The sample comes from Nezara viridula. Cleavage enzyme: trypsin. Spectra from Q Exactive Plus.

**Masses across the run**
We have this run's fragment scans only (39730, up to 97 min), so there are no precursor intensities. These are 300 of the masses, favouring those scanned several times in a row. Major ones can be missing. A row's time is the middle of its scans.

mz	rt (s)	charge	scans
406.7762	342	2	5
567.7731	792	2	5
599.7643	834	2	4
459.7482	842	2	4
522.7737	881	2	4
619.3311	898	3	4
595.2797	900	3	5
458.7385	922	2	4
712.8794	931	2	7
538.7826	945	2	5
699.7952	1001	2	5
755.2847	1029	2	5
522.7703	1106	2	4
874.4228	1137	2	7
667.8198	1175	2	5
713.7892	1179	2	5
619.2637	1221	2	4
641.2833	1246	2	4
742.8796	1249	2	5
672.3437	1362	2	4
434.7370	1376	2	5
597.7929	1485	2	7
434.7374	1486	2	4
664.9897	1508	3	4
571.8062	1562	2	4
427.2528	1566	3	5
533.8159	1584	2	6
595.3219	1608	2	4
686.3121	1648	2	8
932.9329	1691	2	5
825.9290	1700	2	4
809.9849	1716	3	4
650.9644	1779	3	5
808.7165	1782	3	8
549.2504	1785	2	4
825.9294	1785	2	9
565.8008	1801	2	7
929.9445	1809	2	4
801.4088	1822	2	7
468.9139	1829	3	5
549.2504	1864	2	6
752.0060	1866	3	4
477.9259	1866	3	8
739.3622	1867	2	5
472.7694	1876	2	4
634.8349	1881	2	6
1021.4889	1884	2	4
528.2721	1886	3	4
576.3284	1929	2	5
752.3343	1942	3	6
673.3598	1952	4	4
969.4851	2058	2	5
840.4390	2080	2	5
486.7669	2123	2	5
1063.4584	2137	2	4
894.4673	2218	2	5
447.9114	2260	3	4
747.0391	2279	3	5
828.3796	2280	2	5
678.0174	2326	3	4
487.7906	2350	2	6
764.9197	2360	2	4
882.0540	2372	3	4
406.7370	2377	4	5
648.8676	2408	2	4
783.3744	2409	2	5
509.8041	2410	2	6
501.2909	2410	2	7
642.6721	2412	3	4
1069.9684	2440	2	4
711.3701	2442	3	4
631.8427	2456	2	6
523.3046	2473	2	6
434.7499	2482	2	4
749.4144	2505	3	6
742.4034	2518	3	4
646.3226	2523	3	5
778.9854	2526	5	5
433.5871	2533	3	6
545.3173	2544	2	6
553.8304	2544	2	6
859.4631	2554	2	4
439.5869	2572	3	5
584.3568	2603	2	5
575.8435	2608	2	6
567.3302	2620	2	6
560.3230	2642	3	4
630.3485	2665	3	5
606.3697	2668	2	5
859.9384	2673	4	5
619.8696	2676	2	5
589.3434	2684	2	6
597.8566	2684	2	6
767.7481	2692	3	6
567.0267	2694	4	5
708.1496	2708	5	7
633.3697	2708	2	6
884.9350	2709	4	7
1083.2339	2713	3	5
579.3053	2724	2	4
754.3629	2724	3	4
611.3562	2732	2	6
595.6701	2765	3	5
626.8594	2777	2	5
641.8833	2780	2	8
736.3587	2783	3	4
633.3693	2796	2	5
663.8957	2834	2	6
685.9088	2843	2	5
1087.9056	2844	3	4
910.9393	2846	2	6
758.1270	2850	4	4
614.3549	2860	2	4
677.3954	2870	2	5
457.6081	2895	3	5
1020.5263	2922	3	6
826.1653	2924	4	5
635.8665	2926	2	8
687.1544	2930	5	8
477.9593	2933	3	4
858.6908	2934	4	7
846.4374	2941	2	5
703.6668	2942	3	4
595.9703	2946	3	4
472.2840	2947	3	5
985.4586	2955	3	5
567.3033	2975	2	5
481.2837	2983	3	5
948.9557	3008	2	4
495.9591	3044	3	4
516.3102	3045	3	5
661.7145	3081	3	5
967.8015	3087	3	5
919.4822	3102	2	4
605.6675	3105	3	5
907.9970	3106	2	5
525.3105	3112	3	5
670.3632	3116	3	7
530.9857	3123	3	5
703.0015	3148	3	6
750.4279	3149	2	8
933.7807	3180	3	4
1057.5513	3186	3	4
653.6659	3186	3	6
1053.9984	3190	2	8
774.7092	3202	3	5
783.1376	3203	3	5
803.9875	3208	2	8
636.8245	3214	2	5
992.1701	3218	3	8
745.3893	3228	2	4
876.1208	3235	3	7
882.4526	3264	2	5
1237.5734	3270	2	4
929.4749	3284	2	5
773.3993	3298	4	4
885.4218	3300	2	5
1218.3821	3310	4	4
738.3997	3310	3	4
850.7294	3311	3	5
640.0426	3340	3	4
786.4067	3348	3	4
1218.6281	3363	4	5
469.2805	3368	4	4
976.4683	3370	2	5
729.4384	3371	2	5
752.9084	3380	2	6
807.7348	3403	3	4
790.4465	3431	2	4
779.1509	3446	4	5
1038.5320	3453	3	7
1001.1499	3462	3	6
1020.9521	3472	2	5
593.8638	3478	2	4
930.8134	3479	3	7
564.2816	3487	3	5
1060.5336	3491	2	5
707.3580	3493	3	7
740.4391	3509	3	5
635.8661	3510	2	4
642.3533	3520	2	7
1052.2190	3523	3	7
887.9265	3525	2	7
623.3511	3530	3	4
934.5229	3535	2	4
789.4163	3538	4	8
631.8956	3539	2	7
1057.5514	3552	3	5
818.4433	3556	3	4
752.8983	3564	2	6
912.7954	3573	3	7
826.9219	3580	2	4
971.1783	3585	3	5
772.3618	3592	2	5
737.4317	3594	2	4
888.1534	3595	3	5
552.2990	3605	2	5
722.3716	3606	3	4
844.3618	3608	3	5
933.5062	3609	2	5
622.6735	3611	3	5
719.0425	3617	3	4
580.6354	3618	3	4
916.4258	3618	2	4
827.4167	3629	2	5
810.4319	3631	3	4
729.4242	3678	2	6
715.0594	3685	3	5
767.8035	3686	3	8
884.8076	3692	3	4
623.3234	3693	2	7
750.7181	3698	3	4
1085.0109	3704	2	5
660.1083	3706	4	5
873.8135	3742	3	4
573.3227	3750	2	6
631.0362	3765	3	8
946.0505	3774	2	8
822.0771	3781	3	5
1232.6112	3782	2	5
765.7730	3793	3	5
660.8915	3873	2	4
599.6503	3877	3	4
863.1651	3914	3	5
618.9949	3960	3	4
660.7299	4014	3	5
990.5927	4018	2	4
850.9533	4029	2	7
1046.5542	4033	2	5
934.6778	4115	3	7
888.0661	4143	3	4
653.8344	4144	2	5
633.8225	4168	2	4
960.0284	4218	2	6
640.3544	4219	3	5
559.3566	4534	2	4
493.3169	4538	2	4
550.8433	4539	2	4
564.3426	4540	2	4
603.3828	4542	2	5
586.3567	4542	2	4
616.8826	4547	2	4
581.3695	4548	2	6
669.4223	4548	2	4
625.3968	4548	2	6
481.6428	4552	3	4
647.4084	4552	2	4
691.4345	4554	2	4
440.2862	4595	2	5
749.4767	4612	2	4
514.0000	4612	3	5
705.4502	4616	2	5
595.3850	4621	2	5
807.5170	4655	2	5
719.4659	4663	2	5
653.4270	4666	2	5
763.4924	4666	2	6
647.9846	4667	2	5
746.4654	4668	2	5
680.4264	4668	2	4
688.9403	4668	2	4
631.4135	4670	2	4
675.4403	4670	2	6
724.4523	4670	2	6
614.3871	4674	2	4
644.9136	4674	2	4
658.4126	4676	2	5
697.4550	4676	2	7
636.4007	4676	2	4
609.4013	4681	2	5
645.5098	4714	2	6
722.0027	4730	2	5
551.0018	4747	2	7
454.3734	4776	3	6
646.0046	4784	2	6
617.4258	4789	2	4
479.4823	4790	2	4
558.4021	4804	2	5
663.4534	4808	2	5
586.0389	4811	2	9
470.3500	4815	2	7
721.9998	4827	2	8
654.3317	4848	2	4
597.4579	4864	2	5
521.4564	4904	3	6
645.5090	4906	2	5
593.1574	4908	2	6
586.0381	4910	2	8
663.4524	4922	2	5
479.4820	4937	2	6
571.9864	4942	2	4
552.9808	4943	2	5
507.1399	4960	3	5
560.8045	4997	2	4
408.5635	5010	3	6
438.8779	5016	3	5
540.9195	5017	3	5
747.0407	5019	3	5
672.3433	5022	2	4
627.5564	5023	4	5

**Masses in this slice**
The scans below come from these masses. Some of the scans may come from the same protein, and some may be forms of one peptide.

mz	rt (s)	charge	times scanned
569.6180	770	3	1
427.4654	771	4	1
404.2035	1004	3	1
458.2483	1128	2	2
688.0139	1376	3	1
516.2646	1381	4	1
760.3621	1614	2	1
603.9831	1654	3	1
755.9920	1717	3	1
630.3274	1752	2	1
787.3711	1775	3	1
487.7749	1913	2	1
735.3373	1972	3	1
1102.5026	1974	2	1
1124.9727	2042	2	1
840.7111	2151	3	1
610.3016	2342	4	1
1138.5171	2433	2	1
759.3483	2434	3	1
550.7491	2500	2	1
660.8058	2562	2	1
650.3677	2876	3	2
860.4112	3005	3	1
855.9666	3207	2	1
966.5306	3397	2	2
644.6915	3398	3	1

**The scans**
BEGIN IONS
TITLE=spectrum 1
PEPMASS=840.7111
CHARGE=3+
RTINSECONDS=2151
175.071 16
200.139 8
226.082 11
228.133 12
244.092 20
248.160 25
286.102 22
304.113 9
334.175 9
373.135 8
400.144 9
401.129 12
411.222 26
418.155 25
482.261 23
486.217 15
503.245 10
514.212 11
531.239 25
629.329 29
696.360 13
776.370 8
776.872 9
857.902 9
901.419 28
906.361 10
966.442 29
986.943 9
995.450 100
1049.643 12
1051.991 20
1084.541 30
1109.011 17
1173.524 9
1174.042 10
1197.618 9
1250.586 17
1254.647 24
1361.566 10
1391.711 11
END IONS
Assignment: SSENLGMSYC(cam)HGLGGNQVFAYTK
ID confidence: almost certain
Not ruled out: none in contention
From: Polypeptide N-acetylgalactosaminyltransferase (NEZAVI_LOCUS9430, A0A9P0HDS9)
Peak identities:
m/z 995.450: y(18)++
m/z 1084.541: y(10)
m/z 629.329: y(5)
m/z 901.419: y(16)++
m/z 411.222: y(3)
m/z 418.155: b(4)
m/z 531.239: b(5)
m/z 248.160: y(2)
m/z 1254.647: y(12)
m/z 482.261: y(4)
m/z 286.102: b(3)-H2O
m/z 1051.991: y(19)++
m/z 244.092: internal-EN
m/z 1109.011: y(20)++
m/z 175.071: b(2)
m/z 696.360: y(13)++
m/z 228.133: internal-NL
m/z 401.129: b(4)-NH3
m/z 514.212: b(5)-NH3
m/z 1391.711: y(13)
m/z 226.082: internal-EN-H2O
m/z 503.245: a(5)
m/z 776.872: y(14)++ isotope
m/z 400.144: b(4)-H2O
m/z 1197.618: y(11)
m/z 986.943: y(18)-NH3++
m/z 304.113: b(3)
m/z 857.902: y(15)++
m/z 1173.524: y(21)++
m/z 200.139: internal-NL-CO
m/z 776.370: y(14)++

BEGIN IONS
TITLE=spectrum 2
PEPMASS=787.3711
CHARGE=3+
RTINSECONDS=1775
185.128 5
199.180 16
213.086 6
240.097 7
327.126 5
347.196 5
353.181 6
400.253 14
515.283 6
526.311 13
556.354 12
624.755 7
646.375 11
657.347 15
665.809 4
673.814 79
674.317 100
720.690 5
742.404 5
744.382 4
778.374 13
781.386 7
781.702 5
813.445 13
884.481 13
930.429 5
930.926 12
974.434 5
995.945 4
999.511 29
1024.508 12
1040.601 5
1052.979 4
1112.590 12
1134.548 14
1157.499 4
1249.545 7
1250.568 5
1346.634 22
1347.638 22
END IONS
Assignment: RQQIMSDDNC(cam)LDAANIDGPVK
ID confidence: almost certain
Not ruled out: none in contention
From: Polypeptide N-acetylgalactosaminyltransferase (NEZAVI_LOCUS9430, A0A9P0HDS9)
Peak identities:
m/z 999.511: y(10)
m/z 657.347: b(5)
m/z 400.253: y(4)
m/z 884.481: y(9)
m/z 813.445: y(8)
m/z 526.311: b(4)
m/z 1112.590: y(11)
m/z 624.755: b(10)++
m/z 515.283: y(5)
m/z 781.702: precursor-NH3+++
m/z 974.434: b(8)
m/z 742.404: y(7)
m/z 744.382: b(6)

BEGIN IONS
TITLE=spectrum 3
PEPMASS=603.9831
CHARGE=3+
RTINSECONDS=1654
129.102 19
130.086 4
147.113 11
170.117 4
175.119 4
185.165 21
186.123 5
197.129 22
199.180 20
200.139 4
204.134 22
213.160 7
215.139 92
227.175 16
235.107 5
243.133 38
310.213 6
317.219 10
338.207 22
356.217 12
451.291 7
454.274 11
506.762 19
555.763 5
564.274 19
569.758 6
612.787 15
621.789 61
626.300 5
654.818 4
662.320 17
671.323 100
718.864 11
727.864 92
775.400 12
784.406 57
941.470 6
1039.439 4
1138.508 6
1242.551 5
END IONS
Assignment: EIILVDDASERDHLGK
ID confidence: almost certain
Not ruled out: none in contention
From: Polypeptide N-acetylgalactosaminyltransferase (NEZAVI_LOCUS9430, A0A9P0HDS9)
Peak identities:
m/z 671.323: y(12)++
m/z 727.864: y(13)++
m/z 215.139: a(2)
m/z 621.789: y(11)++
m/z 784.406: y(14)++
m/z 243.133: b(2)
m/z 338.207: b(3)-H2O
m/z 204.134: y(2)
m/z 185.165: internal-LV-CO
m/z 199.180: internal-II-CO
m/z 564.274: y(10)++
m/z 129.102: y(1)-H2O
m/z 506.762: y(9)++
m/z 662.320: y(12)-H2O++
m/z 227.175: internal-II
m/z 612.787: y(11)-H2O++
m/z 775.400: y(14)-H2O++
m/z 356.217: b(3)
m/z 147.113: y(1)
m/z 718.864: y(13)-H2O++
m/z 454.274: y(4)
m/z 317.219: y(3)
m/z 213.160: internal-LV
m/z 451.291: b(4)-H2O
m/z 941.470: y(8)
m/z 555.763: y(10)-NH3++
m/z 186.123: y(2)-H2O
m/z 130.086: y(1)-NH3

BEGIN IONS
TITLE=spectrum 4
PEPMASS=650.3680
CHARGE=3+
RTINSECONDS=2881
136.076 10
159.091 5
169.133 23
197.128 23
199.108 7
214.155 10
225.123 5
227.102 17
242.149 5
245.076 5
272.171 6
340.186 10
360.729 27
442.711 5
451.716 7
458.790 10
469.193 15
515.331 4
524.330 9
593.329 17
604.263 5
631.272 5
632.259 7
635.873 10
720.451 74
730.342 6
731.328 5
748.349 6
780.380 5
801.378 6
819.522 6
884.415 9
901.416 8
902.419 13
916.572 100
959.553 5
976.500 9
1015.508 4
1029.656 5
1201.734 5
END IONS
Assignment: QLEDYVATLPVPVHVLR
ID confidence: highly likely
Not ruled out: none in contention
From: Polypeptide N-acetylgalactosaminyltransferase (NEZAVI_LOCUS9430, A0A9P0HDS9)
Peak identities:
m/z 916.572: y(8)
m/z 720.451: y(6)
m/z 360.729: y(6)++
m/z 169.133: internal-PV-CO
m/z 197.128: internal-PV
m/z 469.193: b(4)-NH3
m/z 902.419: b(8)-H2O
m/z 136.076: Y immonium
m/z 458.790: y(8)++
m/z 214.155: a(2)
m/z 524.330: y(4)
m/z 632.259: b(5)-NH3
m/z 819.522: y(7)
m/z 801.378: b(7)-H2O
m/z 730.342: b(6)-H2O
m/z 748.349: b(6)
m/z 631.272: b(5)-H2O
m/z 225.123: b(2)-NH3
m/z 242.149: b(2)
m/z 1029.656: y(9)
m/z 731.328: b(6)-NH3
m/z 245.076: internal-ED
m/z 1201.734: y(11)
m/z 1015.508: b(9)-H2O
m/z 515.331: y(9)++

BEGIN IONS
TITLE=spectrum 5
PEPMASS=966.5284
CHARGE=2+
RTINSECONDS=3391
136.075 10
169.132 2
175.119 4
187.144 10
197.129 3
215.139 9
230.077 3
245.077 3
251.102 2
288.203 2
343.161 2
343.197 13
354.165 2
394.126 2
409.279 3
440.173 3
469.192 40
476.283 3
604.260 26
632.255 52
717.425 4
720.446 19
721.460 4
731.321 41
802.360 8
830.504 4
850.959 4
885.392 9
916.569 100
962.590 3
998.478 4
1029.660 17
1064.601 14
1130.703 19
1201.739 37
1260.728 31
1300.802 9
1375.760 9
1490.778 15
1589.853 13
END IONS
Relative to scan 4, this peptide measures about 17.04 Da lighter. Shared peaks include scan 4's y(6), y(8), y(9) and y(11). Moved by the same mass: scan 4's b(6) to 731.321.
Assignment: (pyro)-QLEDYVATLPVPVHVLR
ID confidence: highly likely
Not ruled out: none in contention
From: Polypeptide N-acetylgalactosaminyltransferase (NEZAVI_LOCUS9430, A0A9P0HDS9)
Peak identities:
m/z 916.569: y(8)
m/z 632.255: b(5)
m/z 731.321: b(6)
m/z 469.192: b(4)
m/z 1201.739: y(11)
m/z 604.260: a(5)
m/z 720.446: y(6)
m/z 1130.703: y(10)
m/z 1029.660: y(9)
m/z 136.075: Y immonium
m/z 187.144: internal-TL-CO
m/z 885.392: b(8)-H2O
m/z 1300.802: y(12)
m/z 215.139: internal-TL
m/z 802.360: b(7)
m/z 998.478: b(9)-H2O
m/z 175.119: y(1)
m/z 245.077: internal-ED
m/z 197.129: a(2)
m/z 354.165: b(3)
m/z 288.203: y(2)

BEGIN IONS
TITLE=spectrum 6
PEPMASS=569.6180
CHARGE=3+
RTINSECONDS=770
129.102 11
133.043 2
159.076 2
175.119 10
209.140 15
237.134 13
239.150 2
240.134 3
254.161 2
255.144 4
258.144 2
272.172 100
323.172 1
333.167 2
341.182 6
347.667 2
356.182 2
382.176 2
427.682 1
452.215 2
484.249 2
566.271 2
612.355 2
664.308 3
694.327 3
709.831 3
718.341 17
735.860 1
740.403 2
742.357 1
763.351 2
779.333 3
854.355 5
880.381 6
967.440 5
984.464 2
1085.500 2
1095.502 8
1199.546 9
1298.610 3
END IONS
Assignment: HVNTNQC(cam)LQKPDPR
ID confidence: almost certain
Not ruled out: none in contention
From: Polypeptide N-acetylgalactosaminyltransferase (NEZAVI_LOCUS9430, A0A9P0HDS9)
Peak identities:
m/z 272.172: y(2)
m/z 718.341: b(12)++
m/z 209.140: a(2)
m/z 237.134: b(2)
m/z 175.119: y(1)
m/z 1095.502: b(9)
m/z 341.182: internal-KPD
m/z 967.440: b(8)
m/z 854.355: b(7)
m/z 255.144: y(2)-NH3
m/z 694.327: b(6)
m/z 709.831: b(12)-NH3++
m/z 333.167: b(3)-H2O
m/z 254.161: y(2)-H2O
m/z 347.667: b(6)++
m/z 566.271: b(5)
m/z 740.403: y(6)
m/z 484.249: y(4)
m/z 133.043: C(cam) immonium
m/z 427.682: b(7)++
m/z 735.860: y(12)++

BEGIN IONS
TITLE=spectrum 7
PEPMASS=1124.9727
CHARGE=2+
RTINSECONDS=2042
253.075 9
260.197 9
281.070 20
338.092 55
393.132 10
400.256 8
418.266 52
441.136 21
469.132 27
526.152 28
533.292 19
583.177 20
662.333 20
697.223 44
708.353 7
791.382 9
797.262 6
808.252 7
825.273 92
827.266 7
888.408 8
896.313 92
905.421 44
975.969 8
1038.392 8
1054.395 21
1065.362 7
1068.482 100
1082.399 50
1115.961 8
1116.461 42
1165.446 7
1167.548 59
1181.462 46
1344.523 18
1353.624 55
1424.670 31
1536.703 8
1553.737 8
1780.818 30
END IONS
Assignment: C(pyrocam)HGMGGNQAWVYNEEDGTIK
ID confidence: more likely than not
Not ruled out: none in contention
From: Polypeptide N-acetylgalactosaminyltransferase (NEZAVI_LOCUS9430, A0A9P0HDS9), if the peptide is right
Peak identities:
m/z 1068.482: y(9)
m/z 825.273: b(8)
m/z 896.313: b(9)
m/z 1167.548: y(10)
m/z 338.092: b(3)
m/z 1353.624: y(11)
m/z 418.266: y(4)
m/z 1082.399: b(10)
m/z 1181.462: b(11)
m/z 697.223: b(7)
m/z 905.421: y(8)
m/z 1116.461: precursor-NH3++
m/z 1424.670: y(12)
m/z 1780.818: y(16)
m/z 526.152: b(5)
m/z 469.132: b(4)
m/z 1054.395: a(10)
m/z 441.136: a(4)
m/z 662.333: y(6)
m/z 583.177: b(6)
m/z 281.070: b(2)
m/z 533.292: y(5)
m/z 1344.523: b(12)
m/z 253.075: a(2)
m/z 791.382: y(7)
m/z 260.197: y(2)
m/z 1115.961: precursor-H2O++
m/z 400.256: y(4)-H2O
m/z 1065.362: b(10)-NH3
m/z 808.252: b(8)-NH3

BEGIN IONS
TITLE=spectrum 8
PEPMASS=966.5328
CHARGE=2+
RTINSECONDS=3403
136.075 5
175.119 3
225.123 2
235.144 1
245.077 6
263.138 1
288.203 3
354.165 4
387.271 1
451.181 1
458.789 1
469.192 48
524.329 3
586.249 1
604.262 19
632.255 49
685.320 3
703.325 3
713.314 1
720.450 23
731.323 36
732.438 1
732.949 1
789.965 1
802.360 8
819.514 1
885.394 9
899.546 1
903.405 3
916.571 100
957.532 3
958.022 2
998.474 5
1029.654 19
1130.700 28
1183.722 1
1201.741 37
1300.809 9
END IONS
Same precursor as scan 5 and at about the same time. The peaks in common include scan 5's y(1), y(2), y(6), y(8), y(9), y(10), y(11) and y(12).
Assignment: (pyro)-QLEDYVATLPVPVHVLR
ID confidence: almost certain
Not ruled out: none in contention
From: Polypeptide N-acetylgalactosaminyltransferase (NEZAVI_LOCUS9430, A0A9P0HDS9)
Peak identities:
m/z 916.571: y(8)
m/z 632.255: b(5)
m/z 469.192: b(4)
m/z 1201.741: y(11)
m/z 731.323: b(6)
m/z 1130.700: y(10)
m/z 720.450: y(6)
m/z 604.262: a(5)
m/z 1029.654: y(9)
m/z 1300.809: y(12)
m/z 885.394: b(8)-H2O
m/z 802.360: b(7)
m/z 245.077: internal-ED
m/z 136.075: Y immonium
m/z 998.474: b(9)-H2O
m/z 354.165: b(3)
m/z 703.325: a(6)
m/z 288.203: y(2)
m/z 175.119: y(1)
m/z 524.329: y(4)
m/z 957.532: precursor-H2O++
m/z 903.405: b(8)
m/z 958.022: precursor-NH3++
m/z 225.123: b(2)
m/z 819.514: y(7)
m/z 451.181: b(4)-H2O
m/z 387.271: y(3)
m/z 1183.722: y(11)-H2O
m/z 713.314: b(6)-H2O
m/z 732.438: y(13)++
m/z 458.789: y(8)++
m/z 899.546: y(8)-NH3
m/z 263.138: internal-YV
m/z 235.144: internal-YV-CO

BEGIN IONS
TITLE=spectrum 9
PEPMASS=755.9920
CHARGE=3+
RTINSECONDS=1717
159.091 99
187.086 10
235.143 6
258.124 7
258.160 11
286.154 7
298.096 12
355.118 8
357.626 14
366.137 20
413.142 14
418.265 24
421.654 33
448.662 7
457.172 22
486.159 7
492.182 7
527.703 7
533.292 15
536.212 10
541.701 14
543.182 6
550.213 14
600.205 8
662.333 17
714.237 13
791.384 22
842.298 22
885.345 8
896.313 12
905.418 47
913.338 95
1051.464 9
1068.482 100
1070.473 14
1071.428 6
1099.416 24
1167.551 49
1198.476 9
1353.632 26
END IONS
Assignment: C(cam)HGMGGNQAWVYNEEDGTIK
ID confidence: almost certain
Not ruled out: none in contention
From: Polypeptide N-acetylgalactosaminyltransferase (NEZAVI_LOCUS9430, A0A9P0HDS9)
Peak identities:
m/z 1068.482: y(9)
m/z 159.091: W immonium
m/z 913.338: b(9)
m/z 1167.551: y(10)
m/z 905.418: y(8)
m/z 421.654: b(8)++
m/z 1353.632: y(11)
m/z 1099.416: b(10)
m/z 418.265: y(4)
m/z 457.172: b(9)++
m/z 791.384: y(7)
m/z 842.298: b(8)
m/z 662.333: y(6)
m/z 533.292: y(5)
m/z 550.213: b(10)++
m/z 413.142: b(8)-NH3++
m/z 357.626: b(7)++
m/z 541.701: b(10)-NH3++
m/z 714.237: b(7)
m/z 896.313: b(9)-NH3
m/z 298.096: b(2)
m/z 258.160: internal-WV-CO
m/z 1198.476: b(11)
m/z 1051.464: y(9)-NH3
m/z 355.118: b(3)
m/z 885.345: a(9)
m/z 600.205: b(6)
m/z 286.154: internal-WV
m/z 486.159: b(4)
m/z 448.662: b(9)-NH3++
m/z 258.124: internal-AW
m/z 1071.428: a(10)
m/z 543.182: b(5)

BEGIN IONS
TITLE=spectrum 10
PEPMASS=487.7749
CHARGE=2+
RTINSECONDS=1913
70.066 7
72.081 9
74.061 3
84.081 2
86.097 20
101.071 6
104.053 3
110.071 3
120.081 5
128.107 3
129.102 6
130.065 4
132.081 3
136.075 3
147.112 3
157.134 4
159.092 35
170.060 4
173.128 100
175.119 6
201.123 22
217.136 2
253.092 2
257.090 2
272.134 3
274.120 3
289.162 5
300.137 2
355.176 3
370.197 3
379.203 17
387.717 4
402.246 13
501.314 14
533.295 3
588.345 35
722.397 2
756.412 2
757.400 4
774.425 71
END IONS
Assignment: TVWSVINR
ID confidence: almost certain
Not ruled out: none in contention
From: Polypeptide N-acetylgalactosaminyltransferase (NEZAVI_LOCUS9430, A0A9P0HDS9)
Peak identities:
m/z 173.128: a(2)
m/z 774.425: y(6)
m/z 159.092: W immonium
m/z 588.345: y(5)
m/z 201.123: b(2)
m/z 86.097: L/I immonium
m/z 379.203: y(6)-NH3++
m/z 501.314: y(4)
m/z 402.246: y(3)
m/z 72.081: V immonium
m/z 175.119: y(1)
m/z 289.162: y(2)
m/z 757.400: y(6)-NH3
m/z 387.717: y(6)++
m/z 274.120: internal-WS
m/z 74.061: a(1)
m/z 272.134: y(2)-NH3
m/z 756.412: y(6)-H2O

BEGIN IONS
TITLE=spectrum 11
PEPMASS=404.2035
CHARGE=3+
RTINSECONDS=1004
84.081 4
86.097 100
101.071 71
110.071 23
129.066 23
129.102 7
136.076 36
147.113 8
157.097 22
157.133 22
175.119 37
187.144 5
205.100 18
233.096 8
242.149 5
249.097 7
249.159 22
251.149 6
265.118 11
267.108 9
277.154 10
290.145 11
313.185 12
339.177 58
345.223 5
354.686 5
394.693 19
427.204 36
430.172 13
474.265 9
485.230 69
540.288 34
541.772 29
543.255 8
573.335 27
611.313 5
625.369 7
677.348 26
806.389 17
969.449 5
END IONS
Assignment: GALYEHLHDR
ID confidence: almost certain
Not ruled out: none in contention
From: Polypeptide N-acetylgalactosaminyltransferase (NEZAVI_LOCUS9430, A0A9P0HDS9)
Peak identities:
m/z 86.097: L/I immonium
m/z 101.071: a(2)
m/z 485.230: y(7)++
m/z 339.177: y(5)++
m/z 175.119: y(1)
m/z 136.076: Y immonium
m/z 427.204: y(3)
m/z 540.288: y(4)
m/z 541.772: y(8)++
m/z 677.348: y(5)
m/z 129.066: b(2)
m/z 110.071: H immonium
m/z 249.159: internal-LY-CO
m/z 394.693: y(6)-H2O++
m/z 205.100: y(3)-H2O++
m/z 806.389: y(6)
m/z 430.172: internal-YEH
m/z 290.145: y(2)
m/z 277.154: internal-LY
m/z 267.108: internal-EH
m/z 543.255: internal-LYEH
m/z 249.097: internal-EH-H2O
m/z 251.149: internal-HL
m/z 242.149: b(3)
m/z 969.449: y(7)

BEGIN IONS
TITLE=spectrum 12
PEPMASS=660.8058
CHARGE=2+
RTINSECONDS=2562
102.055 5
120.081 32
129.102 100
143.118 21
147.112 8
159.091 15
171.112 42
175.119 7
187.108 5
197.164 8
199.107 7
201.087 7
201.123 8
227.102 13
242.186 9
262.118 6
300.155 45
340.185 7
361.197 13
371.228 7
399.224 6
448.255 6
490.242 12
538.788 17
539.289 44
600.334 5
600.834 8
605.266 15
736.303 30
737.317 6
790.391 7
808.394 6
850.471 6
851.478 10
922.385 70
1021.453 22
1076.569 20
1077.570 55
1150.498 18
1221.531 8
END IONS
Assignment: VAEVWMDEWR
ID confidence: almost certain
Not ruled out: none in contention
From: Polypeptide N-acetylgalactosaminyltransferase (NEZAVI_LOCUS9430, A0A9P0HDS9)
Peak identities:
m/z 922.385: y(6)
m/z 300.155: b(3)
m/z 171.112: b(2)
m/z 736.303: y(5)
m/z 1021.453: y(7)
m/z 143.118: a(2)
m/z 1150.498: y(8)
m/z 159.091: W immonium
m/z 605.266: y(4)
m/z 361.197: y(2)
m/z 490.242: y(3)
m/z 1221.531: y(9)
m/z 175.119: y(1)
m/z 201.087: internal-AE
m/z 371.228: a(4)
m/z 399.224: b(4)
m/z 102.055: E immonium

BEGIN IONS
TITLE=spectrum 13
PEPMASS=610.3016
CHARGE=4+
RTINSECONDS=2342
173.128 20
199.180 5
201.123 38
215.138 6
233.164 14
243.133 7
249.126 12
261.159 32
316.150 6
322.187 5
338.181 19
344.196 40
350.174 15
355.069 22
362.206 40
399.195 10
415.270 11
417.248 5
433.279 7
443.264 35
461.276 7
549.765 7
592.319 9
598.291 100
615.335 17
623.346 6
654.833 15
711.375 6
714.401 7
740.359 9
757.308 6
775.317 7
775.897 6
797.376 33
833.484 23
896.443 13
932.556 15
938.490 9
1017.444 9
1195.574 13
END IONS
Assignment: VWQC(cam)GGSLEIIPC(cam)SHVGHVFR
ID confidence: almost certain
Not ruled out: none in contention
From: Polypeptide N-acetylgalactosaminyltransferase (NEZAVI_LOCUS9430, A0A9P0HDS9)
Peak identities:
m/z 598.291: y(10)++
m/z 615.335: y(5)
m/z 654.833: y(11)++
m/z 1195.574: y(10)
m/z 399.195: y(10)+++
m/z 1017.444: b(9)
m/z 938.490: y(8)
m/z 549.765: y(9)++
m/z 714.401: y(6)
m/z 775.317: b(7)
m/z 711.375: y(12)++
m/z 757.308: b(7)-H2O
m/z 775.897: y(13)++
m/z 322.187: y(2)

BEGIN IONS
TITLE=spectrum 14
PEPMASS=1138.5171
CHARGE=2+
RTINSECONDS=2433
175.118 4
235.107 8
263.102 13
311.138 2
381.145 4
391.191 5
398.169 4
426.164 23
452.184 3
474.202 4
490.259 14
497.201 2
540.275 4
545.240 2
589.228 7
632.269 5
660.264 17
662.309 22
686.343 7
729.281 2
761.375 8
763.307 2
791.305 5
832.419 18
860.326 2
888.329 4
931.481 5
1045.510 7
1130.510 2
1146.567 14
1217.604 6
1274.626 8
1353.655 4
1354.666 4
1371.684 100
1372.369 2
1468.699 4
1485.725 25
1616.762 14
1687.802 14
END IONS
Assignment: DFYYAMNPGATNVAVGDVSER
ID confidence: almost certain
Not ruled out: none in contention
From: Polypeptide N-acetylgalactosaminyltransferase (NEZAVI_LOCUS9430, A0A9P0HDS9)
Peak identities:
m/z 1371.684: y(14)
m/z 1485.725: y(15)
m/z 426.164: b(3)
m/z 662.309: y(6)
m/z 832.419: y(8)
m/z 660.264: b(5)
m/z 490.259: y(4)
m/z 1616.762: y(16)
m/z 1687.802: y(17)
m/z 1146.567: y(11)
m/z 263.102: b(2)
m/z 235.107: a(2)
m/z 761.375: y(7)
m/z 1274.626: y(13)
m/z 686.343: y(14)++
m/z 589.228: b(4)
m/z 1217.604: y(12)
m/z 931.481: y(9)
m/z 632.269: a(5)
m/z 791.305: b(6)
m/z 391.191: y(3)
m/z 175.118: y(1)
m/z 398.169: a(3)
m/z 1354.666: y(14)-NH3
m/z 474.202: internal-FYY
m/z 540.275: internal-PGATNV
m/z 888.329: b(7)-NH3
m/z 1468.699: y(15)-NH3
m/z 763.307: a(6)
m/z 545.240: internal-FYYA
m/z 311.138: internal-FY

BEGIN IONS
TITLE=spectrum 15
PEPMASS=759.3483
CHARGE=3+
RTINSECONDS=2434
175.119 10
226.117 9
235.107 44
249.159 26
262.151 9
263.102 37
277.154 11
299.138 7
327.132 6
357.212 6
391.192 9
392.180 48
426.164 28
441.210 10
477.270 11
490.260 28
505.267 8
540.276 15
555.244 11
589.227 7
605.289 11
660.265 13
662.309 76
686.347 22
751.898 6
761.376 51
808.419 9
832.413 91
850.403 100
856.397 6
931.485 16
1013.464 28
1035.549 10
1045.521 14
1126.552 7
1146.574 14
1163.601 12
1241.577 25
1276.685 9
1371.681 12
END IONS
Same neutral mass as scan 14, at another charge and at about the same time. The peaks in common include scan 14's y(4), y(6), y(7), y(8), y(9), y(11), y(14) and y(14)++.
Assignment: DFYYAMNPGATNVAVGDVSER
ID confidence: almost certain
Not ruled out: none in contention
From: Polypeptide N-acetylgalactosaminyltransferase (NEZAVI_LOCUS9430, A0A9P0HDS9)
Peak identities:
m/z 832.413: y(8)
m/z 662.309: y(6)
m/z 761.376: y(7)
m/z 235.107: a(2)
m/z 263.102: b(2)
m/z 426.164: b(3)
m/z 490.260: y(4)
m/z 686.347: y(14)++
m/z 931.485: y(9)
m/z 540.276: internal-PGATNV
m/z 1146.574: y(11)
m/z 1045.521: y(10)
m/z 660.265: b(5)
m/z 1371.681: y(14)
m/z 605.289: y(5)
m/z 175.119: y(1)
m/z 441.210: internal-PGATN
m/z 226.117: internal-PGA
m/z 391.192: y(3)
m/z 299.138: internal-YY-CO
m/z 589.227: b(4)
m/z 327.132: internal-YY

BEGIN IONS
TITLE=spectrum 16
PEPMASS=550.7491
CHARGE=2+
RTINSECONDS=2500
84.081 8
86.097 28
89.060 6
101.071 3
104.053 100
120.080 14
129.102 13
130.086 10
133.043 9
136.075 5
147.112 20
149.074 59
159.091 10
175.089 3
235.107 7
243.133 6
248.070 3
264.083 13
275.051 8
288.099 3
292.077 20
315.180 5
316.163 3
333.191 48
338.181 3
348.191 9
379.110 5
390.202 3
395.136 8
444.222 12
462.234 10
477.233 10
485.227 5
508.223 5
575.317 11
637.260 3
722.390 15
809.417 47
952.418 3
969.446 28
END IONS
Assignment: MC(cam)SFLEWK
ID confidence: almost certain
Not ruled out: none in contention
From: AP complex subunit sigma (NEZAVI_LOCUS14171, A0A9P0HQ60)
Peak identities:
m/z 104.053: M immonium
m/z 333.191: y(2)
m/z 809.417: y(6)
m/z 86.097: L/I immonium
m/z 969.446: y(7)
m/z 147.112: y(1)
m/z 292.077: b(2)
m/z 722.390: y(5)
m/z 120.080: F immonium
m/z 129.102: y(1)-H2O
m/z 264.083: a(2)
m/z 444.222: y(3)-H2O
m/z 575.317: y(4)
m/z 462.234: y(3)
m/z 477.233: internal-SFLE
m/z 159.091: W immonium
m/z 130.086: y(1)-NH3
m/z 133.043: C(cam) immonium
m/z 348.191: internal-SFL
m/z 84.081: K-NH3 immonium
m/z 395.136: internal-C(cam)SF
m/z 235.107: internal-SF
m/z 243.133: internal-LE
m/z 485.227: y(7)++
m/z 379.110: b(3)
m/z 315.180: y(2)-H2O
m/z 508.223: internal-C(cam)SFL
m/z 248.070: internal-C(cam)S
m/z 316.163: y(2)-NH3
m/z 952.418: y(7)-NH3
m/z 390.202: internal-FLE

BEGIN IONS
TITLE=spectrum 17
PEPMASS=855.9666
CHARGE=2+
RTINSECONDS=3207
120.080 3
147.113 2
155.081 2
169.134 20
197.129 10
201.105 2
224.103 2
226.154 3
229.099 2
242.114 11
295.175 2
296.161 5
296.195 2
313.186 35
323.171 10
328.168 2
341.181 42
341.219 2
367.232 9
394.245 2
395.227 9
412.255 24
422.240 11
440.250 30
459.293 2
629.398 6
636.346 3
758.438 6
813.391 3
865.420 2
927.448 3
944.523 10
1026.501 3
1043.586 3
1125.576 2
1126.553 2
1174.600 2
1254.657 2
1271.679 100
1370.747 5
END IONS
Assignment: unknown

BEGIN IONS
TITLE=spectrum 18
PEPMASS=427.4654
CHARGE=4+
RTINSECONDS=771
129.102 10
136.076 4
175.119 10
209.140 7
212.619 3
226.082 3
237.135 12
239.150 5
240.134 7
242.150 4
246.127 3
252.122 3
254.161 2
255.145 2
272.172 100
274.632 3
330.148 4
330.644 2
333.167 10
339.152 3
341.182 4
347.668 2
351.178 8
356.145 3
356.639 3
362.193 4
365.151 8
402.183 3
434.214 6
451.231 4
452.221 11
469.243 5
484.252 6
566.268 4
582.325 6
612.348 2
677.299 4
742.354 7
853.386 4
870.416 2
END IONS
Same neutral mass as scan 6, in a different charge state and at about the same time. Recurring here: scan 6's b(2), b(5), b(6)++, y(1), y(2) and y(4).
Assignment: HVNTNQC(cam)LQKPDPR
ID confidence: almost certain
Not ruled out: none in contention
From: Polypeptide N-acetylgalactosaminyltransferase (NEZAVI_LOCUS9430, A0A9P0HDS9)
Peak identities:
m/z 272.172: y(2)
m/z 237.135: b(2)
m/z 452.221: b(4)
m/z 175.119: y(1)
m/z 333.167: b(3)-H2O
m/z 351.178: b(3)
m/z 209.140: a(2)
m/z 434.214: b(4)-H2O
m/z 484.252: y(4)
m/z 469.243: internal-QKPD
m/z 242.150: internal-LQ
m/z 341.182: internal-KPD
m/z 677.299: b(6)-NH3
m/z 566.268: b(5)
m/z 362.193: y(6)-NH3++
m/z 274.632: b(5)-H2O++
m/z 402.183: internal-QC(cam)L
m/z 339.152: b(6)-NH3++
m/z 255.145: y(2)-NH3
m/z 254.161: y(2)-H2O
m/z 612.348: y(5)
m/z 347.668: b(6)++

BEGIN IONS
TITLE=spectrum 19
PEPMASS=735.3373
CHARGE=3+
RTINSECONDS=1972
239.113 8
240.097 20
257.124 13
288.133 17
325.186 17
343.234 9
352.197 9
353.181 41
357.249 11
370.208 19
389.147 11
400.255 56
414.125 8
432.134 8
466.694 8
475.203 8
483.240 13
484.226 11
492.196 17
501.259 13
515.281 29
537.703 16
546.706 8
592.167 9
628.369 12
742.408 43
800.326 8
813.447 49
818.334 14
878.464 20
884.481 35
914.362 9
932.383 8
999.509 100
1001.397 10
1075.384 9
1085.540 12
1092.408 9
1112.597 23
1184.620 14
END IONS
Against scan 2, this peptide measures about 156.10 Da lighter. The peaks in common include that scan's y(4), y(5), y(7), y(8), y(9), y(10) and y(11). Moved by the same mass: scan 2's b(4) to 370.208 (b(3) here), b(8) to 818.334 (b(7) here).
Assignment: QQIMSDDNC(cam)LDAANIDGPVK
ID confidence: almost certain
Not ruled out: none in contention
From: Polypeptide N-acetylgalactosaminyltransferase (NEZAVI_LOCUS9430, A0A9P0HDS9)
Peak identities:
m/z 999.509: y(10)
m/z 400.255: y(4)
m/z 813.447: y(8)
m/z 742.408: y(7)
m/z 353.181: b(3)-NH3
m/z 884.481: y(9)
m/z 515.281: y(5)
m/z 1112.597: y(11)
m/z 240.097: b(2)-NH3
m/z 370.208: b(3)
m/z 818.334: b(7)
m/z 257.124: b(2)
m/z 483.240: b(4)-H2O
m/z 628.369: y(6)
m/z 484.226: b(4)-NH3
m/z 389.147: internal-C(cam)LD
m/z 352.197: b(3)-H2O
m/z 914.362: b(8)-H2O
m/z 343.234: y(3)
m/z 1075.384: b(9)-NH3
m/z 1092.408: b(9)
m/z 432.134: internal-SDDN
m/z 932.383: b(8)
m/z 800.326: b(7)-H2O
m/z 239.113: b(2)-H2O

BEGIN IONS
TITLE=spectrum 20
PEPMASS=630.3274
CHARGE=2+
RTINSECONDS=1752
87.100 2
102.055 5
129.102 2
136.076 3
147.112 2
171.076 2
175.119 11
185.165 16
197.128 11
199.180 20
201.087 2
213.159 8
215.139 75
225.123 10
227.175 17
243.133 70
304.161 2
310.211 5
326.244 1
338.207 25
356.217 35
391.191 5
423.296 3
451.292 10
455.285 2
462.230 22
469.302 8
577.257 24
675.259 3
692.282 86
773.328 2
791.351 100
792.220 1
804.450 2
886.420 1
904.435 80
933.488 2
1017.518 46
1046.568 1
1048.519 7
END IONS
Compared with scan 3, this peptide measures about 550.29 Da lighter. The peaks in common include that scan's b(2) and b(3). Shifted by that mass: scan 3's y(8) to 391.191 (y(3) here).
Assignment: EIILVDDASER
ID confidence: almost certain
Not ruled out: none in contention
From: Polypeptide N-acetylgalactosaminyltransferase (NEZAVI_LOCUS9430, A0A9P0HDS9)
Peak identities:
m/z 791.351: y(7)
m/z 692.282: y(6)
m/z 904.435: y(8)
m/z 215.139: a(2)
m/z 243.133: b(2)
m/z 1017.518: y(9)
m/z 356.217: b(3)
m/z 338.207: b(3)-H2O
m/z 577.257: y(5)
m/z 462.230: y(4)
m/z 199.180: internal-II-CO
m/z 227.175: internal-II
m/z 185.165: internal-LV-CO
m/z 175.119: y(1)
m/z 451.292: b(4)-H2O
m/z 225.123: b(2)-H2O
m/z 213.159: internal-LV
m/z 469.302: b(4)
m/z 391.191: y(3)
m/z 102.055: a(1)
m/z 675.259: y(6)-NH3
m/z 304.161: y(2)
m/z 886.420: y(8)-H2O
m/z 326.244: internal-ILV

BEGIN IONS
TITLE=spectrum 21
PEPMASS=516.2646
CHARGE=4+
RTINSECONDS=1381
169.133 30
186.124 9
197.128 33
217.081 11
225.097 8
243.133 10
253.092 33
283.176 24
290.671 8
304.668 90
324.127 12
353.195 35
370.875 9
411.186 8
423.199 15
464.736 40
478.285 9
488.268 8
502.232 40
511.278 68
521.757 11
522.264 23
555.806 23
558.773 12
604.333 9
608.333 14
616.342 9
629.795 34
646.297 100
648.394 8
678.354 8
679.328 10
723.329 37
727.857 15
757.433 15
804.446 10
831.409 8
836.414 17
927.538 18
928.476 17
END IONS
Assignment: WRPAPPVSENPGKPGEMGR
ID confidence: highly likely
Not ruled out: none in contention
From: Polypeptide N-acetylgalactosaminyltransferase (NEZAVI_LOCUS9430, A0A9P0HDS9)
Peak identities:
m/z 646.297: y(6)
m/z 304.668: b(5)++
m/z 511.278: b(4)
m/z 464.736: y(9)++
m/z 353.195: b(6)++
m/z 629.795: y(12)++
m/z 197.128: internal-PV
m/z 169.133: internal-PV-CO
m/z 283.176: internal-PGK
m/z 928.476: y(9)
m/z 727.857: y(14)++
m/z 608.333: b(5)
m/z 521.757: y(10)++
m/z 217.081: internal-SE
m/z 804.446: b(7)
m/z 679.328: y(13)++
m/z 186.124: internal-GK
m/z 831.409: y(8)
Likely co-fragmented peptide: DHAVVVGIYRPPPK/3 at m/z 516.63, with b(2) 253.092, b(3) 324.127, b(4) 423.199, b(5) 522.264, b(7) 678.354, y(6) 757.433, y(8) 927.538

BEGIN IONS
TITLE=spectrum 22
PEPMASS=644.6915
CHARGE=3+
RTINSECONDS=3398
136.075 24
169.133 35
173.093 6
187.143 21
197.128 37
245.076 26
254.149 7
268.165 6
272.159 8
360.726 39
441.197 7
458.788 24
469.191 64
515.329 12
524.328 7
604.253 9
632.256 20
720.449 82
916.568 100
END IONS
Same neutral mass as scan 8, in a different charge state and at about the same time. Recurring here: that scan's b(4), b(5), y(4), y(6), y(8) and y(8)++.
Assignment: (pyro)-QLEDYVATLPVPVHVLR
ID confidence: highly likely
Not ruled out: none in contention
From: Polypeptide N-acetylgalactosaminyltransferase (NEZAVI_LOCUS9430, A0A9P0HDS9)
Peak identities:
m/z 916.568: y(8)
m/z 720.449: y(6)
m/z 469.191: b(4)
m/z 360.726: y(6)++
m/z 197.128: a(2)
m/z 245.076: internal-ED
m/z 136.075: Y immonium
m/z 458.788: y(8)++
m/z 632.256: b(5)
m/z 515.329: y(9)++
m/z 272.159: internal-VAT
m/z 441.197: a(4)
m/z 254.149: internal-VAT-H2O
m/z 524.328: y(4)
m/z 173.093: internal-AT

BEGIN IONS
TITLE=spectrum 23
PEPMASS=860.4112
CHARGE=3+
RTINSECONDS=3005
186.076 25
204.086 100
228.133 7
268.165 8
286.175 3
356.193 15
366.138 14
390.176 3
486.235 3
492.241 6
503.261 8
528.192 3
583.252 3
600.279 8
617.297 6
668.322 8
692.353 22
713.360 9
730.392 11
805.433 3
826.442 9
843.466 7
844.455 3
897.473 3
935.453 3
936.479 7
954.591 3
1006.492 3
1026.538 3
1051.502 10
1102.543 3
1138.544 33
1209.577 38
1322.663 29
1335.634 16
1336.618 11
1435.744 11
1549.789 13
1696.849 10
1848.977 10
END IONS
Assignment: LNQFNLLASDMISLN(HexNAc2Hex2)R
ID confidence: highly likely
Not ruled out: none in contention
From: Polypeptide N-acetylgalactosaminyltransferase (NEZAVI_LOCUS9430, A0A9P0HDS9)
Peak identities:
m/z 204.086: oxonium HexNAc
m/z 186.076: oxonium HexNAc-H2O
m/z 356.193: b(3)
m/z 366.138: oxonium HexHexNAc
m/z 730.392: b(6)
m/z 1848.977: Y0
m/z 713.360: b(6)-NH3
m/z 826.442: b(7)-NH3
m/z 503.261: b(4)
m/z 600.279: b(5)-NH3
m/z 843.466: b(7)
m/z 228.133: b(2)
m/z 617.297: b(5)
m/z 1006.492: y(9)
m/z 390.176: internal-NQF
m/z 528.192: oxonium Hex2HexNAc
m/z 486.235: b(4)-NH3
m/z 1026.538: Y1++
m/z 1102.543: y(10)-NH3
m/z 897.473: b(8)-NH3
m/z 935.453: y(8)

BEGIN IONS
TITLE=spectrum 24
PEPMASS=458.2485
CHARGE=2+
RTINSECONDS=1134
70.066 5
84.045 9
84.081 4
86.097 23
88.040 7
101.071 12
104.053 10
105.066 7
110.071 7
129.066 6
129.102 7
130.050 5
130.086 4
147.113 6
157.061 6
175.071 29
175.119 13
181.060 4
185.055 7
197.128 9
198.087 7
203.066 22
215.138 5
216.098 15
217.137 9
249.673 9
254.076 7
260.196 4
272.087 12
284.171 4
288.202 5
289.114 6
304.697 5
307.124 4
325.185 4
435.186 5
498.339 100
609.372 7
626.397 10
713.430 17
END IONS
Assignment: DSSQPLLR
ID confidence: almost certain
Not ruled out: none in contention
From: Polypeptide N-acetylgalactosaminyltransferase (NEZAVI_LOCUS9430, A0A9P0HDS9)
Peak identities:
m/z 498.339: y(4)
m/z 175.071: a(2)
m/z 86.097: L/I immonium
m/z 203.066: b(2)
m/z 713.430: y(6)
m/z 216.098: internal-SQ
m/z 175.119: y(1)
m/z 101.071: Q immonium
m/z 272.087: b(3)-H2O
m/z 626.397: y(5)
m/z 249.673: y(4)++
m/z 84.045: Q-NH3 immonium
m/z 185.055: b(2)-H2O
m/z 198.087: internal-SQ-H2O
m/z 88.040: a(1)
m/z 609.372: y(5)-NH3
m/z 70.066: P immonium
m/z 288.202: y(2)

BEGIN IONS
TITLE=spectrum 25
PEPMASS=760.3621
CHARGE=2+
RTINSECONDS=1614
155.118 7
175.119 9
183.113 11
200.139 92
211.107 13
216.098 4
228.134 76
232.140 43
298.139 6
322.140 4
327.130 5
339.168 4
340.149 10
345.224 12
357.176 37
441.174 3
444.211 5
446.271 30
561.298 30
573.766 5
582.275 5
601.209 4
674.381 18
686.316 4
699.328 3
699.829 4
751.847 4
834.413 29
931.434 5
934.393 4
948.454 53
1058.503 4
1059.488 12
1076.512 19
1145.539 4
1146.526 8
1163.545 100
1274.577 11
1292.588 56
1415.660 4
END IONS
Assignment: NLESQNC(cam)LDTLGR
ID confidence: almost certain
Not ruled out: none in contention
From: Polypeptide N-acetylgalactosaminyltransferase (NEZAVI_LOCUS9430, A0A9P0HDS9)
Peak identities:
m/z 1163.545: y(10)
m/z 200.139: a(2)
m/z 228.134: b(2)
m/z 1292.588: y(11)
m/z 948.454: y(8)
m/z 232.140: y(2)
m/z 357.176: b(3)
m/z 446.271: y(4)
m/z 561.298: y(5)
m/z 834.413: y(7)
m/z 1076.512: y(9)
m/z 674.381: y(6)
m/z 211.107: b(2)-NH3
m/z 345.224: y(3)
m/z 1059.488: y(9)-NH3
m/z 1274.577: y(11)-H2O
m/z 340.149: b(3)-NH3
m/z 175.119: y(1)
m/z 1146.526: y(10)-NH3
m/z 931.434: y(8)-NH3
m/z 582.275: y(10)++
m/z 573.766: y(10)-NH3++
m/z 444.211: b(4)
m/z 216.098: internal-SQ
m/z 751.847: precursor-NH3++
m/z 1058.503: y(9)-H2O
m/z 339.168: b(3)-H2O
m/z 1145.539: y(10)-H2O

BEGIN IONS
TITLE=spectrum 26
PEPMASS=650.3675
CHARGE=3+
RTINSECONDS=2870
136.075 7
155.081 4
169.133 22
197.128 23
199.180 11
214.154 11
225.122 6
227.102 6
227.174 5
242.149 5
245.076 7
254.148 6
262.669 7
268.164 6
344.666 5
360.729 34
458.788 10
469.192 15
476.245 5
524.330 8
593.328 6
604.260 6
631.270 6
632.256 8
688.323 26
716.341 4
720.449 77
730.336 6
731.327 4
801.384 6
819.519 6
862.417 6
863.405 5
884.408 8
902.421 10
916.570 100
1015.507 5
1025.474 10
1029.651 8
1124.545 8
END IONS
Same precursor as scan 4 and at about the same time. The peaks in common include scan 4's b(2), y(4), y(6), y(6)++, y(7), y(8), y(8)++ and y(9).
Assignment: QLEDYVATLPVPVHVLR
ID confidence: highly likely
Not ruled out: none in contention
From: Polypeptide N-acetylgalactosaminyltransferase (NEZAVI_LOCUS9430, A0A9P0HDS9)
Peak identities:
m/z 916.570: y(8)
m/z 720.449: y(6)
m/z 360.729: y(6)++
m/z 197.128: internal-PV
m/z 169.133: internal-PV-CO
m/z 469.192: b(4)-NH3
m/z 214.154: a(2)
m/z 458.788: y(8)++
m/z 902.421: b(8)-H2O
m/z 524.330: y(4)
m/z 1029.651: y(9)
m/z 632.256: b(5)-NH3
m/z 245.076: internal-ED
m/z 136.075: Y immonium
m/z 262.669: y(4)++
m/z 819.519: y(7)
m/z 225.122: b(2)-NH3
m/z 801.384: b(7)-H2O
m/z 730.336: b(6)-H2O
m/z 631.270: b(5)-H2O
m/z 242.149: b(2)
m/z 1015.507: b(9)-H2O
m/z 731.327: b(6)-NH3

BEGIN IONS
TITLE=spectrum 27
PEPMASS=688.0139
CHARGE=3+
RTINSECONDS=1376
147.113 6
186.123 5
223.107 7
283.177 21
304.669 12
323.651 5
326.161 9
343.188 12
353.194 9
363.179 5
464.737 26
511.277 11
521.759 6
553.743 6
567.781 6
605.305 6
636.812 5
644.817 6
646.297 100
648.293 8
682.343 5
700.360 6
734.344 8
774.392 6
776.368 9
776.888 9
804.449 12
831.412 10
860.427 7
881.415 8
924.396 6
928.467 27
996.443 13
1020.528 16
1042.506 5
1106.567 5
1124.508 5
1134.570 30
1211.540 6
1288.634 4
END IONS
The same neutral mass as scan 21, in a different charge state and at about the same time. Recurring here: scan 21's b(5)++, b(6)++, b(7), y(6), y(8), y(9), y(9)++ and y(10)++.
Assignment: WRPAPPVSENPGKPGEMGR
ID confidence: almost certain
Not ruled out: none in contention
From: Polypeptide N-acetylgalactosaminyltransferase (NEZAVI_LOCUS9430, A0A9P0HDS9)
Peak identities:
m/z 646.297: y(6)
m/z 1134.570: b(10)
m/z 928.467: y(9)
m/z 464.737: y(9)++
m/z 283.177: internal-PGK
m/z 1020.528: b(9)
m/z 304.669: b(5)++
m/z 343.188: b(2)
m/z 804.449: b(7)
m/z 511.277: b(4)
m/z 831.412: y(8)
m/z 353.194: b(6)++
m/z 326.161: b(2)-NH3
m/z 860.427: y(17)++
m/z 644.817: b(12)++
m/z 700.360: b(13)-NH3++
m/z 774.392: y(7)
m/z 521.759: y(10)++
m/z 567.781: b(10)++
m/z 1106.567: a(10)
m/z 682.343: precursor-NH3+++
m/z 323.651: y(6)++
m/z 1042.506: y(10)
m/z 363.179: y(3)
m/z 186.123: internal-GK
m/z 1288.634: b(12)

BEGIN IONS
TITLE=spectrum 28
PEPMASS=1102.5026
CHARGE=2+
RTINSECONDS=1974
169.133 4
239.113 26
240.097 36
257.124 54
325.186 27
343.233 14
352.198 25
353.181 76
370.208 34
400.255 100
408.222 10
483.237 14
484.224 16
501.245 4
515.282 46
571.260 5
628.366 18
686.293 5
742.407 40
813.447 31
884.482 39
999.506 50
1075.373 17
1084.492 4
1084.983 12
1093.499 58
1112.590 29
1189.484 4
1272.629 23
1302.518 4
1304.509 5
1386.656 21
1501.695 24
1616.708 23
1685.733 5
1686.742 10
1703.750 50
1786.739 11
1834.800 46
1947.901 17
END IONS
The same neutral mass as scan 19, at another charge and at about the same time. The peaks in common include that scan's y(4), y(5), y(6), y(7), y(8), y(9), y(10) and y(11).
Assignment: QQIMSDDNC(cam)LDAANIDGPVK
ID confidence: almost certain
Not ruled out: none in contention
From: Polypeptide N-acetylgalactosaminyltransferase (NEZAVI_LOCUS9430, A0A9P0HDS9)
Peak identities:
m/z 400.255: y(4)
m/z 353.181: b(3)-NH3
m/z 1093.499: precursor-H2O++
m/z 257.124: b(2)
m/z 999.506: y(10)
m/z 1703.750: y(16)
m/z 515.282: y(5)
m/z 1834.800: y(17)
m/z 742.407: y(7)
m/z 884.482: y(9)
m/z 240.097: b(2)-NH3
m/z 370.208: b(3)
m/z 813.447: y(8)
m/z 1112.590: y(11)
m/z 239.113: b(2)-H2O
m/z 352.198: b(3)-H2O
m/z 1501.695: y(14)
m/z 1272.629: y(12)
m/z 1616.708: y(15)
m/z 1386.656: y(13)
m/z 628.366: y(6)
m/z 1075.373: b(9)-NH3
m/z 484.224: b(4)-NH3
m/z 343.233: y(3)
m/z 483.237: b(4)-H2O
m/z 1786.739: b(16)-H2O
m/z 1686.742: y(16)-NH3
m/z 571.260: b(5)-NH3
m/z 1685.733: y(16)-H2O
m/z 501.245: b(4)
m/z 1302.518: b(11)-H2O

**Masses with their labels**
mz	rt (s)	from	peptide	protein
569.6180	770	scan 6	HVNTNQC(cam)LQKPDPR	Polypeptide N-acetylgalactosaminyltransferase (A0A9P0HDS9)
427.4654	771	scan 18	HVNTNQC(cam)LQKPDPR	Polypeptide N-acetylgalactosaminyltransferase (A0A9P0HDS9)
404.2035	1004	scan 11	GALYEHLHDR	Polypeptide N-acetylgalactosaminyltransferase (A0A9P0HDS9)
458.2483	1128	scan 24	DSSQPLLR	Polypeptide N-acetylgalactosaminyltransferase (A0A9P0HDS9)
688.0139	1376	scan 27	WRPAPPVSENPGKPGEMGR	Polypeptide N-acetylgalactosaminyltransferase (A0A9P0HDS9)
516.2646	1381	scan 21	WRPAPPVSENPGKPGEMGR	Polypeptide N-acetylgalactosaminyltransferase (A0A9P0HDS9)
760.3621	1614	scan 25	NLESQNC(cam)LDTLGR	Polypeptide N-acetylgalactosaminyltransferase (A0A9P0HDS9)
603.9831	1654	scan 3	EIILVDDASERDHLGK	Polypeptide N-acetylgalactosaminyltransferase (A0A9P0HDS9)
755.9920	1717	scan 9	C(cam)HGMGGNQAWVYNEEDGTIK	Polypeptide N-acetylgalactosaminyltransferase (A0A9P0HDS9)
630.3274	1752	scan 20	EIILVDDASER	Polypeptide N-acetylgalactosaminyltransferase (A0A9P0HDS9)
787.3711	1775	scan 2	RQQIMSDDNC(cam)LDAANIDGPVK	Polypeptide N-acetylgalactosaminyltransferase (A0A9P0HDS9)
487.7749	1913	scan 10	TVWSVINR	Polypeptide N-acetylgalactosaminyltransferase (A0A9P0HDS9)
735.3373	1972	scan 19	QQIMSDDNC(cam)LDAANIDGPVK	Polypeptide N-acetylgalactosaminyltransferase (A0A9P0HDS9)
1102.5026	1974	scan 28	QQIMSDDNC(cam)LDAANIDGPVK	Polypeptide N-acetylgalactosaminyltransferase (A0A9P0HDS9)
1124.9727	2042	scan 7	C(pyrocam)HGMGGNQAWVYNEEDGTIK (uncertain)	Polypeptide N-acetylgalactosaminyltransferase (A0A9P0HDS9), if the peptide is right
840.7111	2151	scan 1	SSENLGMSYC(cam)HGLGGNQVFAYTK	Polypeptide N-acetylgalactosaminyltransferase (A0A9P0HDS9)
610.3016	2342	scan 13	VWQC(cam)GGSLEIIPC(cam)SHVGHVFR	Polypeptide N-acetylgalactosaminyltransferase (A0A9P0HDS9)
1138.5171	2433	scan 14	DFYYAMNPGATNVAVGDVSER	Polypeptide N-acetylgalactosaminyltransferase (A0A9P0HDS9)
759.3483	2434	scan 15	DFYYAMNPGATNVAVGDVSER	Polypeptide N-acetylgalactosaminyltransferase (A0A9P0HDS9)
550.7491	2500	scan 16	MC(cam)SFLEWK	AP complex subunit sigma (A0A9P0HQ60)
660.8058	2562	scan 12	VAEVWMDEWR	Polypeptide N-acetylgalactosaminyltransferase (A0A9P0HDS9)
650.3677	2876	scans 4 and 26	QLEDYVATLPVPVHVLR	Polypeptide N-acetylgalactosaminyltransferase (A0A9P0HDS9)
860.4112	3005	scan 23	LNQFNLLASDMISLN(HexNAc2Hex2)R	Polypeptide N-acetylgalactosaminyltransferase (A0A9P0HDS9)
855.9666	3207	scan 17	not assigned	-
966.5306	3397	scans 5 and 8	(pyro)-QLEDYVATLPVPVHVLR	Polypeptide N-acetylgalactosaminyltransferase (A0A9P0HDS9)
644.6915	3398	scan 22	(pyro)-QLEDYVATLPVPVHVLR	Polypeptide N-acetylgalactosaminyltransferase (A0A9P0HDS9)

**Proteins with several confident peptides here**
- Scans 1, 2, 3, 4, 5, 6, 8, 9, 10, 11, 12, 13, 14, 15, 18, 19, 20, 21, 22, 23, 24, 25, 26, 27 and 28: 17 peptides of Polypeptide N-acetylgalactosaminyltransferase (NEZAVI_LOCUS9430, A0A9P0HDS9). These scans cover residues 67-76, 93-111, 129-144, 183-190, 198-230, 375-395, 417-447, 484-496, 498-541 and 545-586 of its 608 residues. Scan 7 may belong here too.